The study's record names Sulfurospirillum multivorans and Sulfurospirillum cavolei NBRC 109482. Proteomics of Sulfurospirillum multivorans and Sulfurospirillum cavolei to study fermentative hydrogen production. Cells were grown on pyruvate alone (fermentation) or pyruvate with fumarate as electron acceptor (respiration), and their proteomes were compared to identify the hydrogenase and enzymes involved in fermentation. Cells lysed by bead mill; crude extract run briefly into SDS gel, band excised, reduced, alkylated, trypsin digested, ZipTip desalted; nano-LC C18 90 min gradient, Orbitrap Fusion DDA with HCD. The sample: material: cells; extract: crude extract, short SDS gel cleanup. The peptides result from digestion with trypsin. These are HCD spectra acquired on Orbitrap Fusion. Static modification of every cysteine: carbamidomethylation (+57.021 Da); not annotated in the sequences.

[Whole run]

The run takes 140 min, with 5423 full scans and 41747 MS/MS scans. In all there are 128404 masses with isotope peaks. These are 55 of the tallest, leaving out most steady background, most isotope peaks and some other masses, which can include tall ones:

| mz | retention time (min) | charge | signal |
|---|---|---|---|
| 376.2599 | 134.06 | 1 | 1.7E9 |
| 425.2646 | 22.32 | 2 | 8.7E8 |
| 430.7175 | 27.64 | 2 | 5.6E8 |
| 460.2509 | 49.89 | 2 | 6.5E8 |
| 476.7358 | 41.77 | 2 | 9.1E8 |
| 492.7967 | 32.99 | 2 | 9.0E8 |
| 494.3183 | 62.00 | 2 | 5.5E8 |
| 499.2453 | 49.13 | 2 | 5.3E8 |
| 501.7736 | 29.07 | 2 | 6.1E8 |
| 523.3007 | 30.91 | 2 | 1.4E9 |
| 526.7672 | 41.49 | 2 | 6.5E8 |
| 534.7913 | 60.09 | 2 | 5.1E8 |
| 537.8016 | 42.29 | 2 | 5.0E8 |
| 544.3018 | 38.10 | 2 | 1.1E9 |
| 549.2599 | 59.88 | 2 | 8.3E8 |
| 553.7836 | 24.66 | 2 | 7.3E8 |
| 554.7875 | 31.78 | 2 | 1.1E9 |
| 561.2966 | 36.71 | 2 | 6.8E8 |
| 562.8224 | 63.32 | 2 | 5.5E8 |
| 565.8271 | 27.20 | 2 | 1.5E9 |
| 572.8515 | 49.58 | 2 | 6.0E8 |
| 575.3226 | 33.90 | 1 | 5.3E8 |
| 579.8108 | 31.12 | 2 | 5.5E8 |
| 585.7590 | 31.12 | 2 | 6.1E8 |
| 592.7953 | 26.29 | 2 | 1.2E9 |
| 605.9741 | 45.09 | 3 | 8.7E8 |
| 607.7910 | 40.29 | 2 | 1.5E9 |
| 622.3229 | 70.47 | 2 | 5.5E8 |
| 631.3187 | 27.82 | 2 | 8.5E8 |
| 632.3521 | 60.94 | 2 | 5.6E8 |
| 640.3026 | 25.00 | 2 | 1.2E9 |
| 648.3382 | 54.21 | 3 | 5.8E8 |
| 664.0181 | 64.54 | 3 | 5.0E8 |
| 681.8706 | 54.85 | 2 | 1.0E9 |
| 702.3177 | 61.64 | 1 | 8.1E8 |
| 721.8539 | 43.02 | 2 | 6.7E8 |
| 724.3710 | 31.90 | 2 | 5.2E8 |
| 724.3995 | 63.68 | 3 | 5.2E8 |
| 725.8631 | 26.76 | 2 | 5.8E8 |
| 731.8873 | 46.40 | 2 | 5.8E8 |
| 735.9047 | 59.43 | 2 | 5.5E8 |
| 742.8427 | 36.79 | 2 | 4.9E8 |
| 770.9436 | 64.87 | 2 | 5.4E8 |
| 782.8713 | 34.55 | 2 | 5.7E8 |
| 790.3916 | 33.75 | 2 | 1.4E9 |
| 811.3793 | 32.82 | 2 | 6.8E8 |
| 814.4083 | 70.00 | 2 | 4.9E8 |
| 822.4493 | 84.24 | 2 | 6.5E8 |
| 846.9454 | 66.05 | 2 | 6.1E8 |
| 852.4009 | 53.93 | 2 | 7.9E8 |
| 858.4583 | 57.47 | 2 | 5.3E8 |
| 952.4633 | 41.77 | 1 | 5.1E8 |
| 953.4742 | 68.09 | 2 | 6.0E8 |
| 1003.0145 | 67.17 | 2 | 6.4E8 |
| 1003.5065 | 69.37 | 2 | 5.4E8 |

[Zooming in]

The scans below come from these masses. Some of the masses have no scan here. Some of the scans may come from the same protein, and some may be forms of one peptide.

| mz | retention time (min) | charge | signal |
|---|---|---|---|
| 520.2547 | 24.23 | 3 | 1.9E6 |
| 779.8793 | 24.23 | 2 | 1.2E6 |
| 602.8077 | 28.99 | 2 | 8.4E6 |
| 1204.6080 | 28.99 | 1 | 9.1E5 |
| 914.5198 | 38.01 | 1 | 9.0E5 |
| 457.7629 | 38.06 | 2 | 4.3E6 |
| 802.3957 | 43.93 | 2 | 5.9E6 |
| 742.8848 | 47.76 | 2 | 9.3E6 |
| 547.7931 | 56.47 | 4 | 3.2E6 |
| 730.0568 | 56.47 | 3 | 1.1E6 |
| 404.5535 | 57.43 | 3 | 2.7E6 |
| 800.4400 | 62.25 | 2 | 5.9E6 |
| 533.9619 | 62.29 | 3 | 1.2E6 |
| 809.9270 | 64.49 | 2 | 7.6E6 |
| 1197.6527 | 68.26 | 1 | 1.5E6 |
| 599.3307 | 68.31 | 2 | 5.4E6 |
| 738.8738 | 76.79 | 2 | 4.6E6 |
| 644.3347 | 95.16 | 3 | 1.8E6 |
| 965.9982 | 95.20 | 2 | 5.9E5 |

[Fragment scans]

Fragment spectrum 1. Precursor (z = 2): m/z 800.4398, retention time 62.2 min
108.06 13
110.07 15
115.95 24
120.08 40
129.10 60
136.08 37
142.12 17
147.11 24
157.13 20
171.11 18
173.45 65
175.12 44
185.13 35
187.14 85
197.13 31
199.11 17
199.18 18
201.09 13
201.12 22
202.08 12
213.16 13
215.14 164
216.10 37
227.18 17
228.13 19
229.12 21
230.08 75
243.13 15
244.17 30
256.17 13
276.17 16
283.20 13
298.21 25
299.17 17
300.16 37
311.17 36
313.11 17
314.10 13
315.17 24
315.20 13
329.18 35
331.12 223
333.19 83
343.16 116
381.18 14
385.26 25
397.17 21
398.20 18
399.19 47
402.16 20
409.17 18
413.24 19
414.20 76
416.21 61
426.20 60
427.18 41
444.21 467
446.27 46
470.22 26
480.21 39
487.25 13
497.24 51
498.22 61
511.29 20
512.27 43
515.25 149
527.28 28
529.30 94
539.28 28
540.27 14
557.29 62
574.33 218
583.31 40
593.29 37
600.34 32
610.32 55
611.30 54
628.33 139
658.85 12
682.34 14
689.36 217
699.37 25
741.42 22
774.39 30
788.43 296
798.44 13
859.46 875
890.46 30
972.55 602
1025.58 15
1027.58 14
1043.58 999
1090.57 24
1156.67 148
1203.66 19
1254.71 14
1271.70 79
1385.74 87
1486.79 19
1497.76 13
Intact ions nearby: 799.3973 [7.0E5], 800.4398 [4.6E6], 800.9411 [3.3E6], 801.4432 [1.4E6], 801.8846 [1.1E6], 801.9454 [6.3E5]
Matched peaks:
- 175.12: y1 +R
- 276.17: y2 +T
- 333.19: y3 +G
- 446.27: y4 +L
- 574.33: y5 +Q
- 689.36: y6 +D
- 788.43: y7 +V
- 859.46: y8 +A
- 972.55: y9 +I
- 1043.58: y10 +A
- 1156.67: y11 +I
- 1271.70: y12 +D
- 1385.74: y13 +N
- 1486.79: y14 +T
- 215.14: b2 +IT
- 329.18: b3 +N
- 444.21: b4 +D
- 557.29: b5 +I
- 628.33: b6 +A
- 741.42: b7 +I
- 1025.58: y10-H2O
- 197.13: b2-H2O
- 311.17: b3-H2O
- 426.20: b4-H2O
- 427.18: b4-NH3
- 539.28: b5-H2O
- 540.27: b5-NH3
- 610.32: b6-H2O
- 611.30: b6-NH3
- 187.14: a2
- 416.21: a4
- 529.30: a5
- 600.34: a6
- 157.13: internal IA-CO
- 171.11: internal AV
- 185.13: internal IA
- 201.12: internal DI-CO
- 202.08: internal ND-CO
- 216.10: internal TN
- 229.12: internal DI
- 230.08: internal ND
- 256.17: internal AIA
- 298.21: internal IAI
- 299.17: internal QLG
- 300.16: internal DIA
- 313.11: internal TND-H2O
- 331.12: internal TND
- 343.16: internal NDI
- 413.24: internal DIAI
- 414.20: internal NDIA
Interpretation: ITNDIAIAVDQLGTR
Chance of being right: 99%

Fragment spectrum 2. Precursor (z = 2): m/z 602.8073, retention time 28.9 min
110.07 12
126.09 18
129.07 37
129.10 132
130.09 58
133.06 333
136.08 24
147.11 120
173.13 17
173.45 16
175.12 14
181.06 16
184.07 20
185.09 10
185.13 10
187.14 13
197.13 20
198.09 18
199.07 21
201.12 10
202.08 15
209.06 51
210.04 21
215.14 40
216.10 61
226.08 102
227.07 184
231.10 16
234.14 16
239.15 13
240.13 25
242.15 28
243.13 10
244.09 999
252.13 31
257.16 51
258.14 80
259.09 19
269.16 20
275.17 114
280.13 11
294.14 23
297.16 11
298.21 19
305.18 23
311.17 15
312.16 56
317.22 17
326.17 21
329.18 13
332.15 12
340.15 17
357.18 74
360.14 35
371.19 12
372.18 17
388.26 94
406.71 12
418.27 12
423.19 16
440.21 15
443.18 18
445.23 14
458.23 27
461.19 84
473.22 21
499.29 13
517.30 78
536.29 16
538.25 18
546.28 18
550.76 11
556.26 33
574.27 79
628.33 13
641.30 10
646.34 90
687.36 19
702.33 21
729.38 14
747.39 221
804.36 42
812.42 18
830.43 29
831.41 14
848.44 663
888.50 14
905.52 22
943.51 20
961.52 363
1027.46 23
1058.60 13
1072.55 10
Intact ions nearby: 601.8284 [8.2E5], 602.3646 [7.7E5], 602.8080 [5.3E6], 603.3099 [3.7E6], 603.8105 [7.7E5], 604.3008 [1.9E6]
Matched peaks:
- 147.11: y1 +K
- 275.17: y2 +Q
- 388.26: y3 +I
- 517.30: y4 +E
- 646.34: y5 +E
- 747.39: y6 +T
- 848.44: y7 +T
- 961.52: y8 +I
- 244.09: b2 +DQ
- 357.18: b3 +I
- 458.23: b4 +T
- 129.10: y1-H2O
- 130.09: y1-NH3
- 257.16: y2-H2O
- 258.14: y2-NH3
- 499.29: y4-H2O
- 628.33: y5-H2O
- 729.38: y6-H2O
- 830.43: y7-H2O
- 831.41: y7-NH3
- 943.51: y8-H2O
- 1072.55: y9-NH3
- 536.29: y9-H2O++
- 226.08: b2-H2O
- 227.07: b2-NH3
- 340.15: b3-NH3
- 440.21: b4-H2O
- 216.10: a2
- 329.18: a3
- 187.14: internal IT-CO
- 197.13: internal IT-H2O
- 215.14: internal IT
- 231.10: internal TE
- 242.15: internal QI
- 243.13: internal EI
- 259.09: internal EE
- 332.15: internal TTE
- 360.14: internal TEE
- 371.19: internal EIQ
- 372.18: internal EEI
- 445.23: internal ITTE
- 461.19: internal TTEE
- 473.22: internal TEEI
Interpretation: DQITTEEIQK
Chance of being right: 99%

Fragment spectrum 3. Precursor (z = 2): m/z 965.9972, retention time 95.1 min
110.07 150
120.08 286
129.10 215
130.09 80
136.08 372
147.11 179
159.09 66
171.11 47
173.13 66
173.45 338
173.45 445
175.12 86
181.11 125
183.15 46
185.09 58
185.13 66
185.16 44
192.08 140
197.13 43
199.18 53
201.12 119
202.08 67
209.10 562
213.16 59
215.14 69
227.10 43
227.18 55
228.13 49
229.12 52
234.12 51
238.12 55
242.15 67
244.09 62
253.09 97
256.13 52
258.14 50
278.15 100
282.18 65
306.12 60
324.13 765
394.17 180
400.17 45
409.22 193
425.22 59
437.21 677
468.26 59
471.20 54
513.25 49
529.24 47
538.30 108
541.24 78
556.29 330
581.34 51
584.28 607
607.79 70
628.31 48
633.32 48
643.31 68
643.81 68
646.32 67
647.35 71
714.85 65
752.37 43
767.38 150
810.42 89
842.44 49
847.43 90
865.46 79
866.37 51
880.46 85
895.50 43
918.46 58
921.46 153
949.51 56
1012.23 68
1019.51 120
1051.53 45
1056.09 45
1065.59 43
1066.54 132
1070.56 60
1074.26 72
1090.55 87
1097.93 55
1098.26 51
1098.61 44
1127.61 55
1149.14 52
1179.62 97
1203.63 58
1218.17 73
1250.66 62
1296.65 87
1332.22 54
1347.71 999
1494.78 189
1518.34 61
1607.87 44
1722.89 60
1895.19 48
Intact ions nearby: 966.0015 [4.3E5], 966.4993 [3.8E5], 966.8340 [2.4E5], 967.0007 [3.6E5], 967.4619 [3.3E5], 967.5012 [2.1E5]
Matched peaks:
- 147.11: y1 +K
- 278.15: y2 +M
- 425.22: y3 +F
- 538.30: y4 +L
- 767.38: y6 +ND
- 880.46: y7 +I
- 1066.54: y8 +W
- 1179.62: y9 +L
- 1250.66: y10 +A
- 1347.71: y11 +P
- 1494.78: y12 +F
- 1607.87: y13 +L
- 1722.89: y14 +D
- 209.10: b2 +AH
- 324.13: b3 +D
- 437.21: b4 +L
- 584.28: b5 +F
- 752.37: b7 +PA
- 865.46: b8 +L
- 1051.53: b9 +W
- 129.10: y1-H2O
- 130.09: y1-NH3
- 306.12: b3-H2O
- 181.11: a2
- 409.22: a4
- 556.29: a5
- 185.13: internal AL
- 201.12: internal DL-CO
- 228.13: internal IN
- 229.12: internal DL
- 253.09: internal HD
- 282.18: internal PAL
- 468.26: internal PALW
- 513.25: internal HDLF
- 529.24: internal WIND
- 581.34: internal PALWI
- 110.07: imm(H)
- 120.08: imm(F)
- 159.09: imm(W)
Interpretation: AHDLFPALWINDLFMK
Chance of being right: 99%

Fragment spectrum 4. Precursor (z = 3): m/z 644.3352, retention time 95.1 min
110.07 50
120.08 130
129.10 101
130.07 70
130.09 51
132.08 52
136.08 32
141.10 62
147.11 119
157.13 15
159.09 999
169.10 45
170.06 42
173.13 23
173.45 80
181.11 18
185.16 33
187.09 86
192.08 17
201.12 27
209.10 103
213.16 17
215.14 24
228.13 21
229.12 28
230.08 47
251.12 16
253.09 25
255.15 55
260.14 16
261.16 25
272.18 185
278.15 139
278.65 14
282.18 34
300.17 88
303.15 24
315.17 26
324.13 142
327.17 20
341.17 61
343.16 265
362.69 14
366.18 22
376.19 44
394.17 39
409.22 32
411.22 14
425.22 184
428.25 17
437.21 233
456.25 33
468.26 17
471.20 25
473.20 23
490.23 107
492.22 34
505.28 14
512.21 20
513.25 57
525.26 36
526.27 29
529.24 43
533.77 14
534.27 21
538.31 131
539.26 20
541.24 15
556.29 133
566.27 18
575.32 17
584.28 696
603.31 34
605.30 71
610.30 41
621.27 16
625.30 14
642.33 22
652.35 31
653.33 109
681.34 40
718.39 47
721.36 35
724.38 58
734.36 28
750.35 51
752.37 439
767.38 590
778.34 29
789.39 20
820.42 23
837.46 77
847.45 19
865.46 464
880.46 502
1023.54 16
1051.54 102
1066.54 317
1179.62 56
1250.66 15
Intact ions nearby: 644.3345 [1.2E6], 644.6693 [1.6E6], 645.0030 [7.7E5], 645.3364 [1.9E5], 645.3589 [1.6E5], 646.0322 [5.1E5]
The same neutral mass as scan 3, in a different charge state and at about the same time. Shared peaks include scan 3's y2, y3, y4, y6, y7, y8, y9 and y10.
Matched peaks:
- 147.11: y1 +K
- 278.15: y2 +M
- 425.22: y3 +F
- 538.31: y4 +L
- 653.33: y5 +D
- 327.17: y5++
- 767.38: y6 +N
- 880.46: y7 +I
- 1066.54: y8 +W
- 533.77: y8++
- 1179.62: y9 +L
- 1250.66: y10 +A
- 209.10: b2 +AH
- 324.13: b3 +D
- 437.21: b4 +L
- 584.28: b5 +F
- 681.34: b6 +P
- 341.17: b6++
- 752.37: b7 +A
- 865.46: b8 +L
- 1051.54: b9 +W
- 526.27: b9++
- 129.10: y1-H2O
- 130.09: y1-NH3
- 260.14: y2-H2O
- 750.35: y6-NH3
- 525.26: y8-NH3++
- 566.27: b5-H2O
- 734.36: b7-H2O
- 847.45: b8-H2O
- 181.11: a2
- 409.22: a4
- 556.29: a5
- 724.38: a7
- 837.46: a8
- 1023.54: a9
- 141.10: internal PA-CO
- 169.10: internal PA
- 201.12: internal DL-CO
- 228.13: internal IN
- 229.12: internal DL
- 230.08: internal ND
- 253.09: internal HD
- 261.16: internal LF
- 272.18: internal LW-CO
- 282.18: internal PAL
- 300.17: internal LW
- 343.16: internal IND
- 366.18: internal HDL
- 376.19: internal DLF
- 456.25: internal INDL
- 468.26: internal PALW
- 490.23: internal NDLF
- 513.25: internal HDLF
- 529.24: internal WIND
- 110.07: imm(H)
- 120.08: imm(F)
- 159.09: imm(W)
Interpretation: AHDLFPALWINDLFMK
Chance of being right: 99%

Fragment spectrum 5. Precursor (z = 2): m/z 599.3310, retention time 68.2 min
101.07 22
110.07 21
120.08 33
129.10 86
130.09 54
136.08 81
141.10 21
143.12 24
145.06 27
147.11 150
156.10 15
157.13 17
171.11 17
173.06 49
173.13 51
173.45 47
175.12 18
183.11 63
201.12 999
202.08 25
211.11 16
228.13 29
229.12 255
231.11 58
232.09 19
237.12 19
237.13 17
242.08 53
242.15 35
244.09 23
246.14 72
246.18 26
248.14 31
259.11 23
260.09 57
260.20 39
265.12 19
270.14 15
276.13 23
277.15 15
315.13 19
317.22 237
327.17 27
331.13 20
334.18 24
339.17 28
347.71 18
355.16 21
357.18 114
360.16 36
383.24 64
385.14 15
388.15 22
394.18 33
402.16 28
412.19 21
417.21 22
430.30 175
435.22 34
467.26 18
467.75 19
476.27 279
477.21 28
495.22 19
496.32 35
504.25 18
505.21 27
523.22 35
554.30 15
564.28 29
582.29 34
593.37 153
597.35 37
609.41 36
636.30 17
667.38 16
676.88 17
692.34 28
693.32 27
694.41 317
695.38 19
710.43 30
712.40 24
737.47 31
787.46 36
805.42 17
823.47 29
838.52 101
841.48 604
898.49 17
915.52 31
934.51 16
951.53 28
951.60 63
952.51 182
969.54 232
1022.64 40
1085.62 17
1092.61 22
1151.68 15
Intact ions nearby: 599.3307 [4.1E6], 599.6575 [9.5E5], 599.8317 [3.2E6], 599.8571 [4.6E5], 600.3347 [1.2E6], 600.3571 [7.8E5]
Matched peaks:
- 147.11: y1 +K
- 260.20: y2 +I
- 317.22: y3 +G
- 430.30: y4 +L
- 593.37: y5 +Y
- 694.41: y6 +T
- 347.71: y6++
- 841.48: y7 +F
- 969.54: y8 +Q
- 229.12: b2 +DL
- 357.18: b3 +Q
- 504.25: b4 +F
- 129.10: y1-H2O
- 130.09: y1-NH3
- 823.47: y7-H2O
- 951.53: y8-H2O
- 952.51: y8-NH3
- 476.27: y8-H2O++
- 211.11: b2-H2O
- 339.17: b3-H2O
- 201.12: a2
- 143.12: internal LG-CO
- 171.11: internal LG
- 237.12: internal TY-CO
- 242.15: internal LQ
- 248.14: internal QF-CO
- 265.12: internal TY
- 276.13: internal QF
- 277.15: internal YL
- 334.18: internal YLG
- 394.18: internal FTY-H2O
- 412.19: internal FTY
- 435.22: internal TYLG
- 101.07: imm(Q)
- 120.08: imm(F)
- 136.08: imm(Y)
Interpretation: DLQFTYLGIK
Chance of being right: 99%

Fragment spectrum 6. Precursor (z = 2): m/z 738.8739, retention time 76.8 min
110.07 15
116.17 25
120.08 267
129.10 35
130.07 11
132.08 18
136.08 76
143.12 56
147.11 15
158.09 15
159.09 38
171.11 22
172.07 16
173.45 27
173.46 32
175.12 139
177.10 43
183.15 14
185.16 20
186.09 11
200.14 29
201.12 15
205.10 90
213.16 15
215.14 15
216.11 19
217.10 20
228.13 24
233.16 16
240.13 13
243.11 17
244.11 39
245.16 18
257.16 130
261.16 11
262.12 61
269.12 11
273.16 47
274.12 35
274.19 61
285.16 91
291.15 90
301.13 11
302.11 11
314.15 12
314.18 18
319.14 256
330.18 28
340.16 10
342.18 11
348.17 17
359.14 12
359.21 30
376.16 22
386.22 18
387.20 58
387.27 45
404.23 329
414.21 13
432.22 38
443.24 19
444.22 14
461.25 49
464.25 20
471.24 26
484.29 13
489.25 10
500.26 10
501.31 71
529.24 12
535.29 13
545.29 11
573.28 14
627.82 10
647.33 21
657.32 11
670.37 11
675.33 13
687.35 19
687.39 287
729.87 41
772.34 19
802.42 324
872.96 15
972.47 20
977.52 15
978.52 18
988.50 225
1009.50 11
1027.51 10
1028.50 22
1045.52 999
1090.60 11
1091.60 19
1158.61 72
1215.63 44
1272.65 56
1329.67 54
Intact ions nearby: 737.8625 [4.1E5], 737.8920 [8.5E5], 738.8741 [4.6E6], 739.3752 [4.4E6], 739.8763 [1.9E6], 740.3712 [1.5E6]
Matched peaks:
- 175.12: y1 +R
- 274.19: y2 +V
- 387.27: y3 +L
- 501.31: y4 +N
- 687.39: y5 +W
- 802.42: y6 +D
- 988.50: y7 +W
- 1045.52: y8 +G
- 1158.61: y9 +I
- 1215.63: y10 +G
- 1272.65: y11 +G
- 1329.67: y12 +G
- 205.10: b2 +FG
- 262.12: b3 +G
- 319.14: b4 +G
- 432.22: b5 +I
- 489.25: b6 +G
- 675.33: b7 +W
- 158.09: y1-NH3
- 257.16: y2-NH3
- 484.29: y4-NH3
- 670.37: y5-NH3
- 1027.51: y8-H2O
- 1028.50: y8-NH3
- 627.82: y11-H2O++
- 244.11: b3-H2O
- 301.13: b4-H2O
- 414.21: b5-H2O
- 471.24: b6-H2O
- 657.32: b7-H2O
- 772.34: b8-H2O
- 177.10: a2
- 291.15: a4
- 404.23: a5
- 461.25: a6
- 647.33: a7
- 729.87: prec-H2O++
- 143.12: internal GI-CO
- 171.11: internal GI
- 172.07: internal GGG
- 185.16: internal LV-CO
- 200.14: internal NL-CO
- 213.16: internal LV
- 228.13: internal NL
- 274.12: internal WD-CO
- 285.16: internal GGGI
- 302.11: internal WD
- 359.14: internal GWD
- 529.24: internal DWNL
- 120.08: imm(F)
- 159.09: imm(W)
Interpretation: FGGGIGWDWNLVR
Chance of being right: 99%

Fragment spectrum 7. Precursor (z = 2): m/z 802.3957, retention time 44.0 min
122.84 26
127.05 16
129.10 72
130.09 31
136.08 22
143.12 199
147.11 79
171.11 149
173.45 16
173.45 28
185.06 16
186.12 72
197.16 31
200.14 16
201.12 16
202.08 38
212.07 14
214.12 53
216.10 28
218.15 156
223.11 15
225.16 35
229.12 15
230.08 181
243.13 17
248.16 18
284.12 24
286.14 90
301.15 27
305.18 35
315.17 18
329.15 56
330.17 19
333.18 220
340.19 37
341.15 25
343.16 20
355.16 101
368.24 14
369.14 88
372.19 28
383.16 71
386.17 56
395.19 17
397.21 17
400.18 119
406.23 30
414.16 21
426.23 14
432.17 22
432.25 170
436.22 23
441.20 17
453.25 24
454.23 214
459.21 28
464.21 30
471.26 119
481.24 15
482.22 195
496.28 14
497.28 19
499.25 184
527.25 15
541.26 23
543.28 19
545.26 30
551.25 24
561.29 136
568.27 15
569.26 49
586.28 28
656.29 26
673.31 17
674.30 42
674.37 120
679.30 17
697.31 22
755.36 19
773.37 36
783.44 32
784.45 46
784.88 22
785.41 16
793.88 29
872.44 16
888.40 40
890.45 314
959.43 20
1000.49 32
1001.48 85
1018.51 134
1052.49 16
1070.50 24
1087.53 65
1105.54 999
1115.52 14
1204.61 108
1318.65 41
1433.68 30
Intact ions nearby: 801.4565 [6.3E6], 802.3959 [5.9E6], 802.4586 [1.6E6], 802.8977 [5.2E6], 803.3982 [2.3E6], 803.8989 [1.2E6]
Matched peaks:
- 147.11: y1 +K
- 218.15: y2 +A
- 333.18: y3 +D
- 432.25: y4 +V
- 561.29: y5 +E
- 674.37: y6 +L
- 890.45: y8 +SE
- 1018.51: y9 +Q
- 1105.54: y10 +S
- 1204.61: y11 +V
- 1318.65: y12 +N
- 1433.68: y13 +D
- 171.11: b2 +GL
- 286.14: b3 +D
- 400.18: b4 +N
- 499.25: b5 +V
- 586.28: b6 +S
- 129.10: y1-H2O
- 130.09: y1-NH3
- 200.14: y2-H2O
- 201.12: y2-NH3
- 315.17: y3-H2O
- 543.28: y5-H2O
- 785.41: y7-H2O
- 872.44: y8-H2O
- 1000.49: y9-H2O
- 1001.48: y9-NH3
- 1087.53: y10-H2O
- 383.16: b4-NH3
- 481.24: b5-H2O
- 482.22: b5-NH3
- 568.27: b6-H2O
- 569.26: b6-NH3
- 697.31: b7-NH3
- 143.12: a2
- 372.19: a4
- 471.26: a5
- 793.88: prec-NH3++
- 186.12: internal NV-CO
- 202.08: internal DN-CO
- 214.12: internal NV
- 216.10: internal SQ
- 229.12: internal LD
- 230.08: internal DN
- 243.13: internal EL
- 301.15: internal NVS
- 329.15: internal DNV
- 330.17: internal SEL
- 343.16: internal LDN
- 432.17: internal SQSE
- 459.21: internal SELE
Interpretation: GLDNVSQSELEVDAK
Chance of being right: 99%

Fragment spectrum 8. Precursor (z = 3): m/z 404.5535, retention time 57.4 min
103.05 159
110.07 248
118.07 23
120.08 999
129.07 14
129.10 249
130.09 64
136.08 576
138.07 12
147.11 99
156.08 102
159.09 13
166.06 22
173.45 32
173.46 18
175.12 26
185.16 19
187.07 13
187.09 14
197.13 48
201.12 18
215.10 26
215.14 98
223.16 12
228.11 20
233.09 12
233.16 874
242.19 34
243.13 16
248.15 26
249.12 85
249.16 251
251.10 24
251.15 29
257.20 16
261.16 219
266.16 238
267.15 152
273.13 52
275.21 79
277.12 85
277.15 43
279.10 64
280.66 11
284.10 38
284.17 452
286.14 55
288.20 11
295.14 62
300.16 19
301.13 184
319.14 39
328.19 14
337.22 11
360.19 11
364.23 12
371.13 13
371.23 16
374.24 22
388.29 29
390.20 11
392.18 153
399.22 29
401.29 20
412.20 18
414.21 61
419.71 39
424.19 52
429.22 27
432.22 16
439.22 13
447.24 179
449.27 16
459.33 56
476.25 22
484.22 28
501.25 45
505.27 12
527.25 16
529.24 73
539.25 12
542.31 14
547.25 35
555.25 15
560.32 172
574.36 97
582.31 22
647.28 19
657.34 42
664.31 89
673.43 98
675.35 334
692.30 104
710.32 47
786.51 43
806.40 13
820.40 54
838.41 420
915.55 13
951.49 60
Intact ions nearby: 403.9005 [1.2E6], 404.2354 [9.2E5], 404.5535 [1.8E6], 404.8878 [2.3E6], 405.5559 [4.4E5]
Matched peaks:
- 147.11: y1 +K
- 284.17: y2 +H
- 447.24: y3 +Y
- 560.32: y4 +L
- 280.66: y4++
- 675.35: y5 +D
- 838.41: y6 +Y
- 419.71: y6++
- 951.49: y7 +L
- 476.25: y7++
- 261.16: b2 +LF
- 374.24: b3 +L
- 129.10: y1-H2O
- 130.09: y1-NH3
- 266.16: y2-H2O
- 429.22: y3-H2O
- 542.31: y4-H2O
- 657.34: y5-H2O
- 820.40: y6-H2O
- 233.16: a2
- 249.16: internal LY-CO
- 251.10: internal YD-CO
- 273.13: internal YH-CO
- 277.15: internal LY
- 279.10: internal YD
- 301.13: internal YH
- 392.18: internal LYD
- 414.21: internal LYH
- 505.27: internal LYDL
- 529.24: internal DLYH
- 539.25: internal FLYD
- 555.25: internal YDLY
- 110.07: imm(H)
- 120.08: imm(F)
- 136.08: imm(Y)
Interpretation: LFLYDLYHK
Chance of being right: 99%

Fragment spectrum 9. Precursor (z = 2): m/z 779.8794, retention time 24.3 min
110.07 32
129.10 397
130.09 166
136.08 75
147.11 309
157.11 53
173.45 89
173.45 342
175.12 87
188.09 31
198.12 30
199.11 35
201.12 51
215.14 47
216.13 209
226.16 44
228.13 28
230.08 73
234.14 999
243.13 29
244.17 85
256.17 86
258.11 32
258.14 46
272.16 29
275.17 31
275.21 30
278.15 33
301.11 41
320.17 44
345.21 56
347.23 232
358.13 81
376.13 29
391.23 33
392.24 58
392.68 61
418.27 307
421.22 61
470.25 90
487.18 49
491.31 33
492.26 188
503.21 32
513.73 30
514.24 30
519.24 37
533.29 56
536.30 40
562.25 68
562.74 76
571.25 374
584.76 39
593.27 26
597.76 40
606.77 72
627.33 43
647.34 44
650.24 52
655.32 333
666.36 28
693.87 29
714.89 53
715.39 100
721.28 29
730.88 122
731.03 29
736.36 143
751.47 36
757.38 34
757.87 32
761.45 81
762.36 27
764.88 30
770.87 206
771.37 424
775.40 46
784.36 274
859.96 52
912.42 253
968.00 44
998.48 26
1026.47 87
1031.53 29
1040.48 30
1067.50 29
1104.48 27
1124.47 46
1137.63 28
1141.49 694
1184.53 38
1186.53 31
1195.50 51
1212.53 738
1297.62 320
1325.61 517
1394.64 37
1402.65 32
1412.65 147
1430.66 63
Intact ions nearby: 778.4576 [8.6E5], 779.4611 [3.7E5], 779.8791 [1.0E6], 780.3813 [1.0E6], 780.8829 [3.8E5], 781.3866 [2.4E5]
Matched peaks:
- 147.11: y1 +K
- 234.14: y2 +S
- 347.23: y3 +I
- 418.27: y4 +A
- 533.29: y5 +D
- 647.34: y6 +N
- 775.40: y7 +Q
- 1067.50: y9 +YE
- 1402.65: y12 +YTA
- 320.17: b2 +RY
- 421.22: b3 +T
- 492.26: b4 +A
- 655.32: b5 +Y
- 784.36: b6 +E
- 392.68: b6++
- 912.42: b7 +Q
- 1026.47: b8 +N
- 513.73: b8++
- 1141.49: b9 +D
- 571.25: b9++
- 1212.53: b10 +A
- 606.77: b10++
- 1325.61: b11 +I
- 1412.65: b12 +S
- 129.10: y1-H2O
- 130.09: y1-NH3
- 216.13: y2-H2O
- 757.38: y7-H2O
- 1124.47: b9-NH3
- 562.25: b9-H2O++
- 562.74: b9-NH3++
- 1195.50: b10-NH3
- 597.76: b10-H2O++
- 1394.64: b12-H2O
- 627.33: a5
- 1184.53: a10
- 1297.62: a11
- 770.87: prec-H2O++
- 771.37: prec-NH3++
- 201.12: internal IS
- 230.08: internal ND
- 258.11: internal EQ
- 272.16: internal AIS
- 301.11: internal NDA
- 358.13: internal QND
- 487.18: internal EQND
- 136.08: imm(Y)
- 514.24: b8++ iso1
Interpretation: RYTAYEQNDAISK
Chance of being right: 99%

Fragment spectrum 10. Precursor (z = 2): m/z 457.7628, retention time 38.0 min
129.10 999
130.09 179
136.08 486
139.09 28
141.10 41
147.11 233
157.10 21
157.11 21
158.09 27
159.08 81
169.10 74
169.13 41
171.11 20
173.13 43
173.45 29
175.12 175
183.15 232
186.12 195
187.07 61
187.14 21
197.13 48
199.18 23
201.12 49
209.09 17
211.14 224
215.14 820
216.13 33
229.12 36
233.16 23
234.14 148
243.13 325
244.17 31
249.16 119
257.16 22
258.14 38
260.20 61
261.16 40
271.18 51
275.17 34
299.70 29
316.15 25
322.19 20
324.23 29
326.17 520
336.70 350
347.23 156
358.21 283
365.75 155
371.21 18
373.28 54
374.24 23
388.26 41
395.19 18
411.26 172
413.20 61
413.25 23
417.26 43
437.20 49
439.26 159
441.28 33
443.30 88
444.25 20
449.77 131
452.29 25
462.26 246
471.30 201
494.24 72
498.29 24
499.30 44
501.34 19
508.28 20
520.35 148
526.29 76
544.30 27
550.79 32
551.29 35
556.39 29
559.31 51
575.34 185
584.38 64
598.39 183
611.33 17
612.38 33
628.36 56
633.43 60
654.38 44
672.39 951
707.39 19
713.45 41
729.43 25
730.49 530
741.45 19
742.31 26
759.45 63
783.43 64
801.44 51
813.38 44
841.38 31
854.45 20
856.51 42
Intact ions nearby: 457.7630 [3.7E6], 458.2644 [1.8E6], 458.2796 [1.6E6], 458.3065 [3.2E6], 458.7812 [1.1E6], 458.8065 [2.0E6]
Matched peaks:
- 147.11: y1 +K
- 234.14: y2 +S
- 347.23: y3 +I
- 462.26: y4 +D
- 575.34: y5 +L
- 672.39: y6 +P
- 336.70: y6++
- 801.44: y7 +E
- 243.13: b2 +IE
- 129.10: y1-H2O
- 130.09: y1-NH3
- 216.13: y2-H2O
- 444.25: y4-H2O
- 654.38: y6-H2O
- 783.43: y7-H2O
- 215.14: a2
- 316.15: internal DIS
- 326.17: internal PLD
- 439.26: internal PLDI
- 526.29: internal PLDIS
Interpretation: IEPLDISK
Chance of being right: 99%
Probably co-isolated: GKPIFILK (2+, m/z 458.30): b2 186.12, y2 260.20, y3 373.28, y4 520.35, y5 633.43, y6 730.49

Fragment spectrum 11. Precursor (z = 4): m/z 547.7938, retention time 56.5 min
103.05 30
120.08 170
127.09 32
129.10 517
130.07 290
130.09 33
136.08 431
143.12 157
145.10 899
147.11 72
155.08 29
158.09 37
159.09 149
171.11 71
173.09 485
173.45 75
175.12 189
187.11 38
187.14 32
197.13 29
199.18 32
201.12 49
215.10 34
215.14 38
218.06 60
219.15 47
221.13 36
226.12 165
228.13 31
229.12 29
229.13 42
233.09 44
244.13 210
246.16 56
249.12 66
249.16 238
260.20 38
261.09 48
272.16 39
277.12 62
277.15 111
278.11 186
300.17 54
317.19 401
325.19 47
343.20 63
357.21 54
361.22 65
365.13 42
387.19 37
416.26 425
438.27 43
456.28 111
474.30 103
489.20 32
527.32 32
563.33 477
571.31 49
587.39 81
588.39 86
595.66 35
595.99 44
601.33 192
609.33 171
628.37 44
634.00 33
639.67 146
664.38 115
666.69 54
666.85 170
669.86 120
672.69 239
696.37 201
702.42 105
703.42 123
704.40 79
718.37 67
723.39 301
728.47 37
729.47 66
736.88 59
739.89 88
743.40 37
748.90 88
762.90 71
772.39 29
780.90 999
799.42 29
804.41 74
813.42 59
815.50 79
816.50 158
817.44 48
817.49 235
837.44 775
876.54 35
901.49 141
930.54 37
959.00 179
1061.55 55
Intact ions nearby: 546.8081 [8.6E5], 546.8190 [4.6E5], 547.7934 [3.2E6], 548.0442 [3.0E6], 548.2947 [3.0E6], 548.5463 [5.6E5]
Matched peaks:
- 175.12: y1 +R
- 246.16: y2 +A
- 317.19: y3 +A
- 416.26: y4 +V
- 563.33: y5 +F
- 664.38: y6 +T
- 1061.55: y9 +PNW
- 609.33: y10++ +R
- 666.85: y11++ +D
- 723.39: y12++ +I
- 780.90: y13++ +D
- 837.44: y14++ +I
- 901.49: y15++ +K
- 601.33: y15+++
- 959.00: y16++ +D
- 639.67: y16+++
- 672.69: y17+++ +V
- 696.37: y18+++ +A
- 173.09: b2 +TA
- 272.16: b3 +V
- 387.19: b4 +D
- 628.37: b6 +KI
- 743.40: b7 +D
- 669.86: b12++
- 762.90: b13++ +W
- 813.42: b14++ +T
- 158.09: y1-NH3
- 229.13: y2-NH3
- 300.17: y3-NH3
- 772.39: y13-NH3++
- 155.08: b2-H2O
- 804.41: b14-H2O++
- 145.10: a2
- 143.12: internal AV-CO
- 171.11: internal AV
- 187.11: internal VD-CO
- 201.12: internal ID-CO
- 215.10: internal VD
- 221.13: internal TF-CO
- 229.12: internal ID
- 244.13: internal DK
- 249.12: internal TF
- 343.20: internal VDK
- 357.21: internal DKI
- 456.28: internal VDKI
- 120.08: imm(F)
- 159.09: imm(W)
Interpretation: TAVDKIDIDRPNWTFVAAR
Chance of being right: 99%

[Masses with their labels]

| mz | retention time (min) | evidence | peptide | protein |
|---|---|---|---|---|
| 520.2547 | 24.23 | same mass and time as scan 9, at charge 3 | RYTAYEQNDAISK | nrdA |
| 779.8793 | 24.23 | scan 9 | RYTAYEQNDAISK | nrdA |
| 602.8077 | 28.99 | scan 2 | DQITTEEIQK | nrdA |
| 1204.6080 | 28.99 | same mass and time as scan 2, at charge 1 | DQITTEEIQK | nrdA |
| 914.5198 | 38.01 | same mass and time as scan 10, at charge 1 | IEPLDISK | nrdA |
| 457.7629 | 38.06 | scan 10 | IEPLDISK | nrdA |
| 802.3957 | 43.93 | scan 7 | GLDNVSQSELEVDAK | nrdA |
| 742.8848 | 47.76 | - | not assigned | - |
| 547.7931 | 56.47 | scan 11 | TAVDKIDIDRPNWTFVAAR | nrdA |
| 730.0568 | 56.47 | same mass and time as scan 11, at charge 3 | TAVDKIDIDRPNWTFVAAR | nrdA |
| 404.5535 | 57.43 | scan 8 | LFLYDLYHK | nrdA |
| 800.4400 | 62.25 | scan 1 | ITNDIAIAVDQLGTR | nrdA |
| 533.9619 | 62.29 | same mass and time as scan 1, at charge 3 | ITNDIAIAVDQLGTR | nrdA |
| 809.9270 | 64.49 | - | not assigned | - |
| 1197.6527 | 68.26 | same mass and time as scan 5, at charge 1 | DLQFTYLGIK | nrdA |
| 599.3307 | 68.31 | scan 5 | DLQFTYLGIK | nrdA |
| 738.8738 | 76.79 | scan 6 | FGGGIGWDWNLVR | nrdA |
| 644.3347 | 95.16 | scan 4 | AHDLFPALWINDLFMK | nrdA |
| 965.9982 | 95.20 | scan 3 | AHDLFPALWINDLFMK | nrdA |

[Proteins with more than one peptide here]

- Scans 1, 2, 3, 4, 5, 6, 7, 8, 9, 10 and 11: 10 peptides of Ribonucleoside-diphosphate reductase (nrdA, A0AA86AKR6). These scans cover residues 11-18, 29-43, 48-57, 62-89, 134-143, 241-253, 275-289, 321-336 and 366-378 of its 788 residues.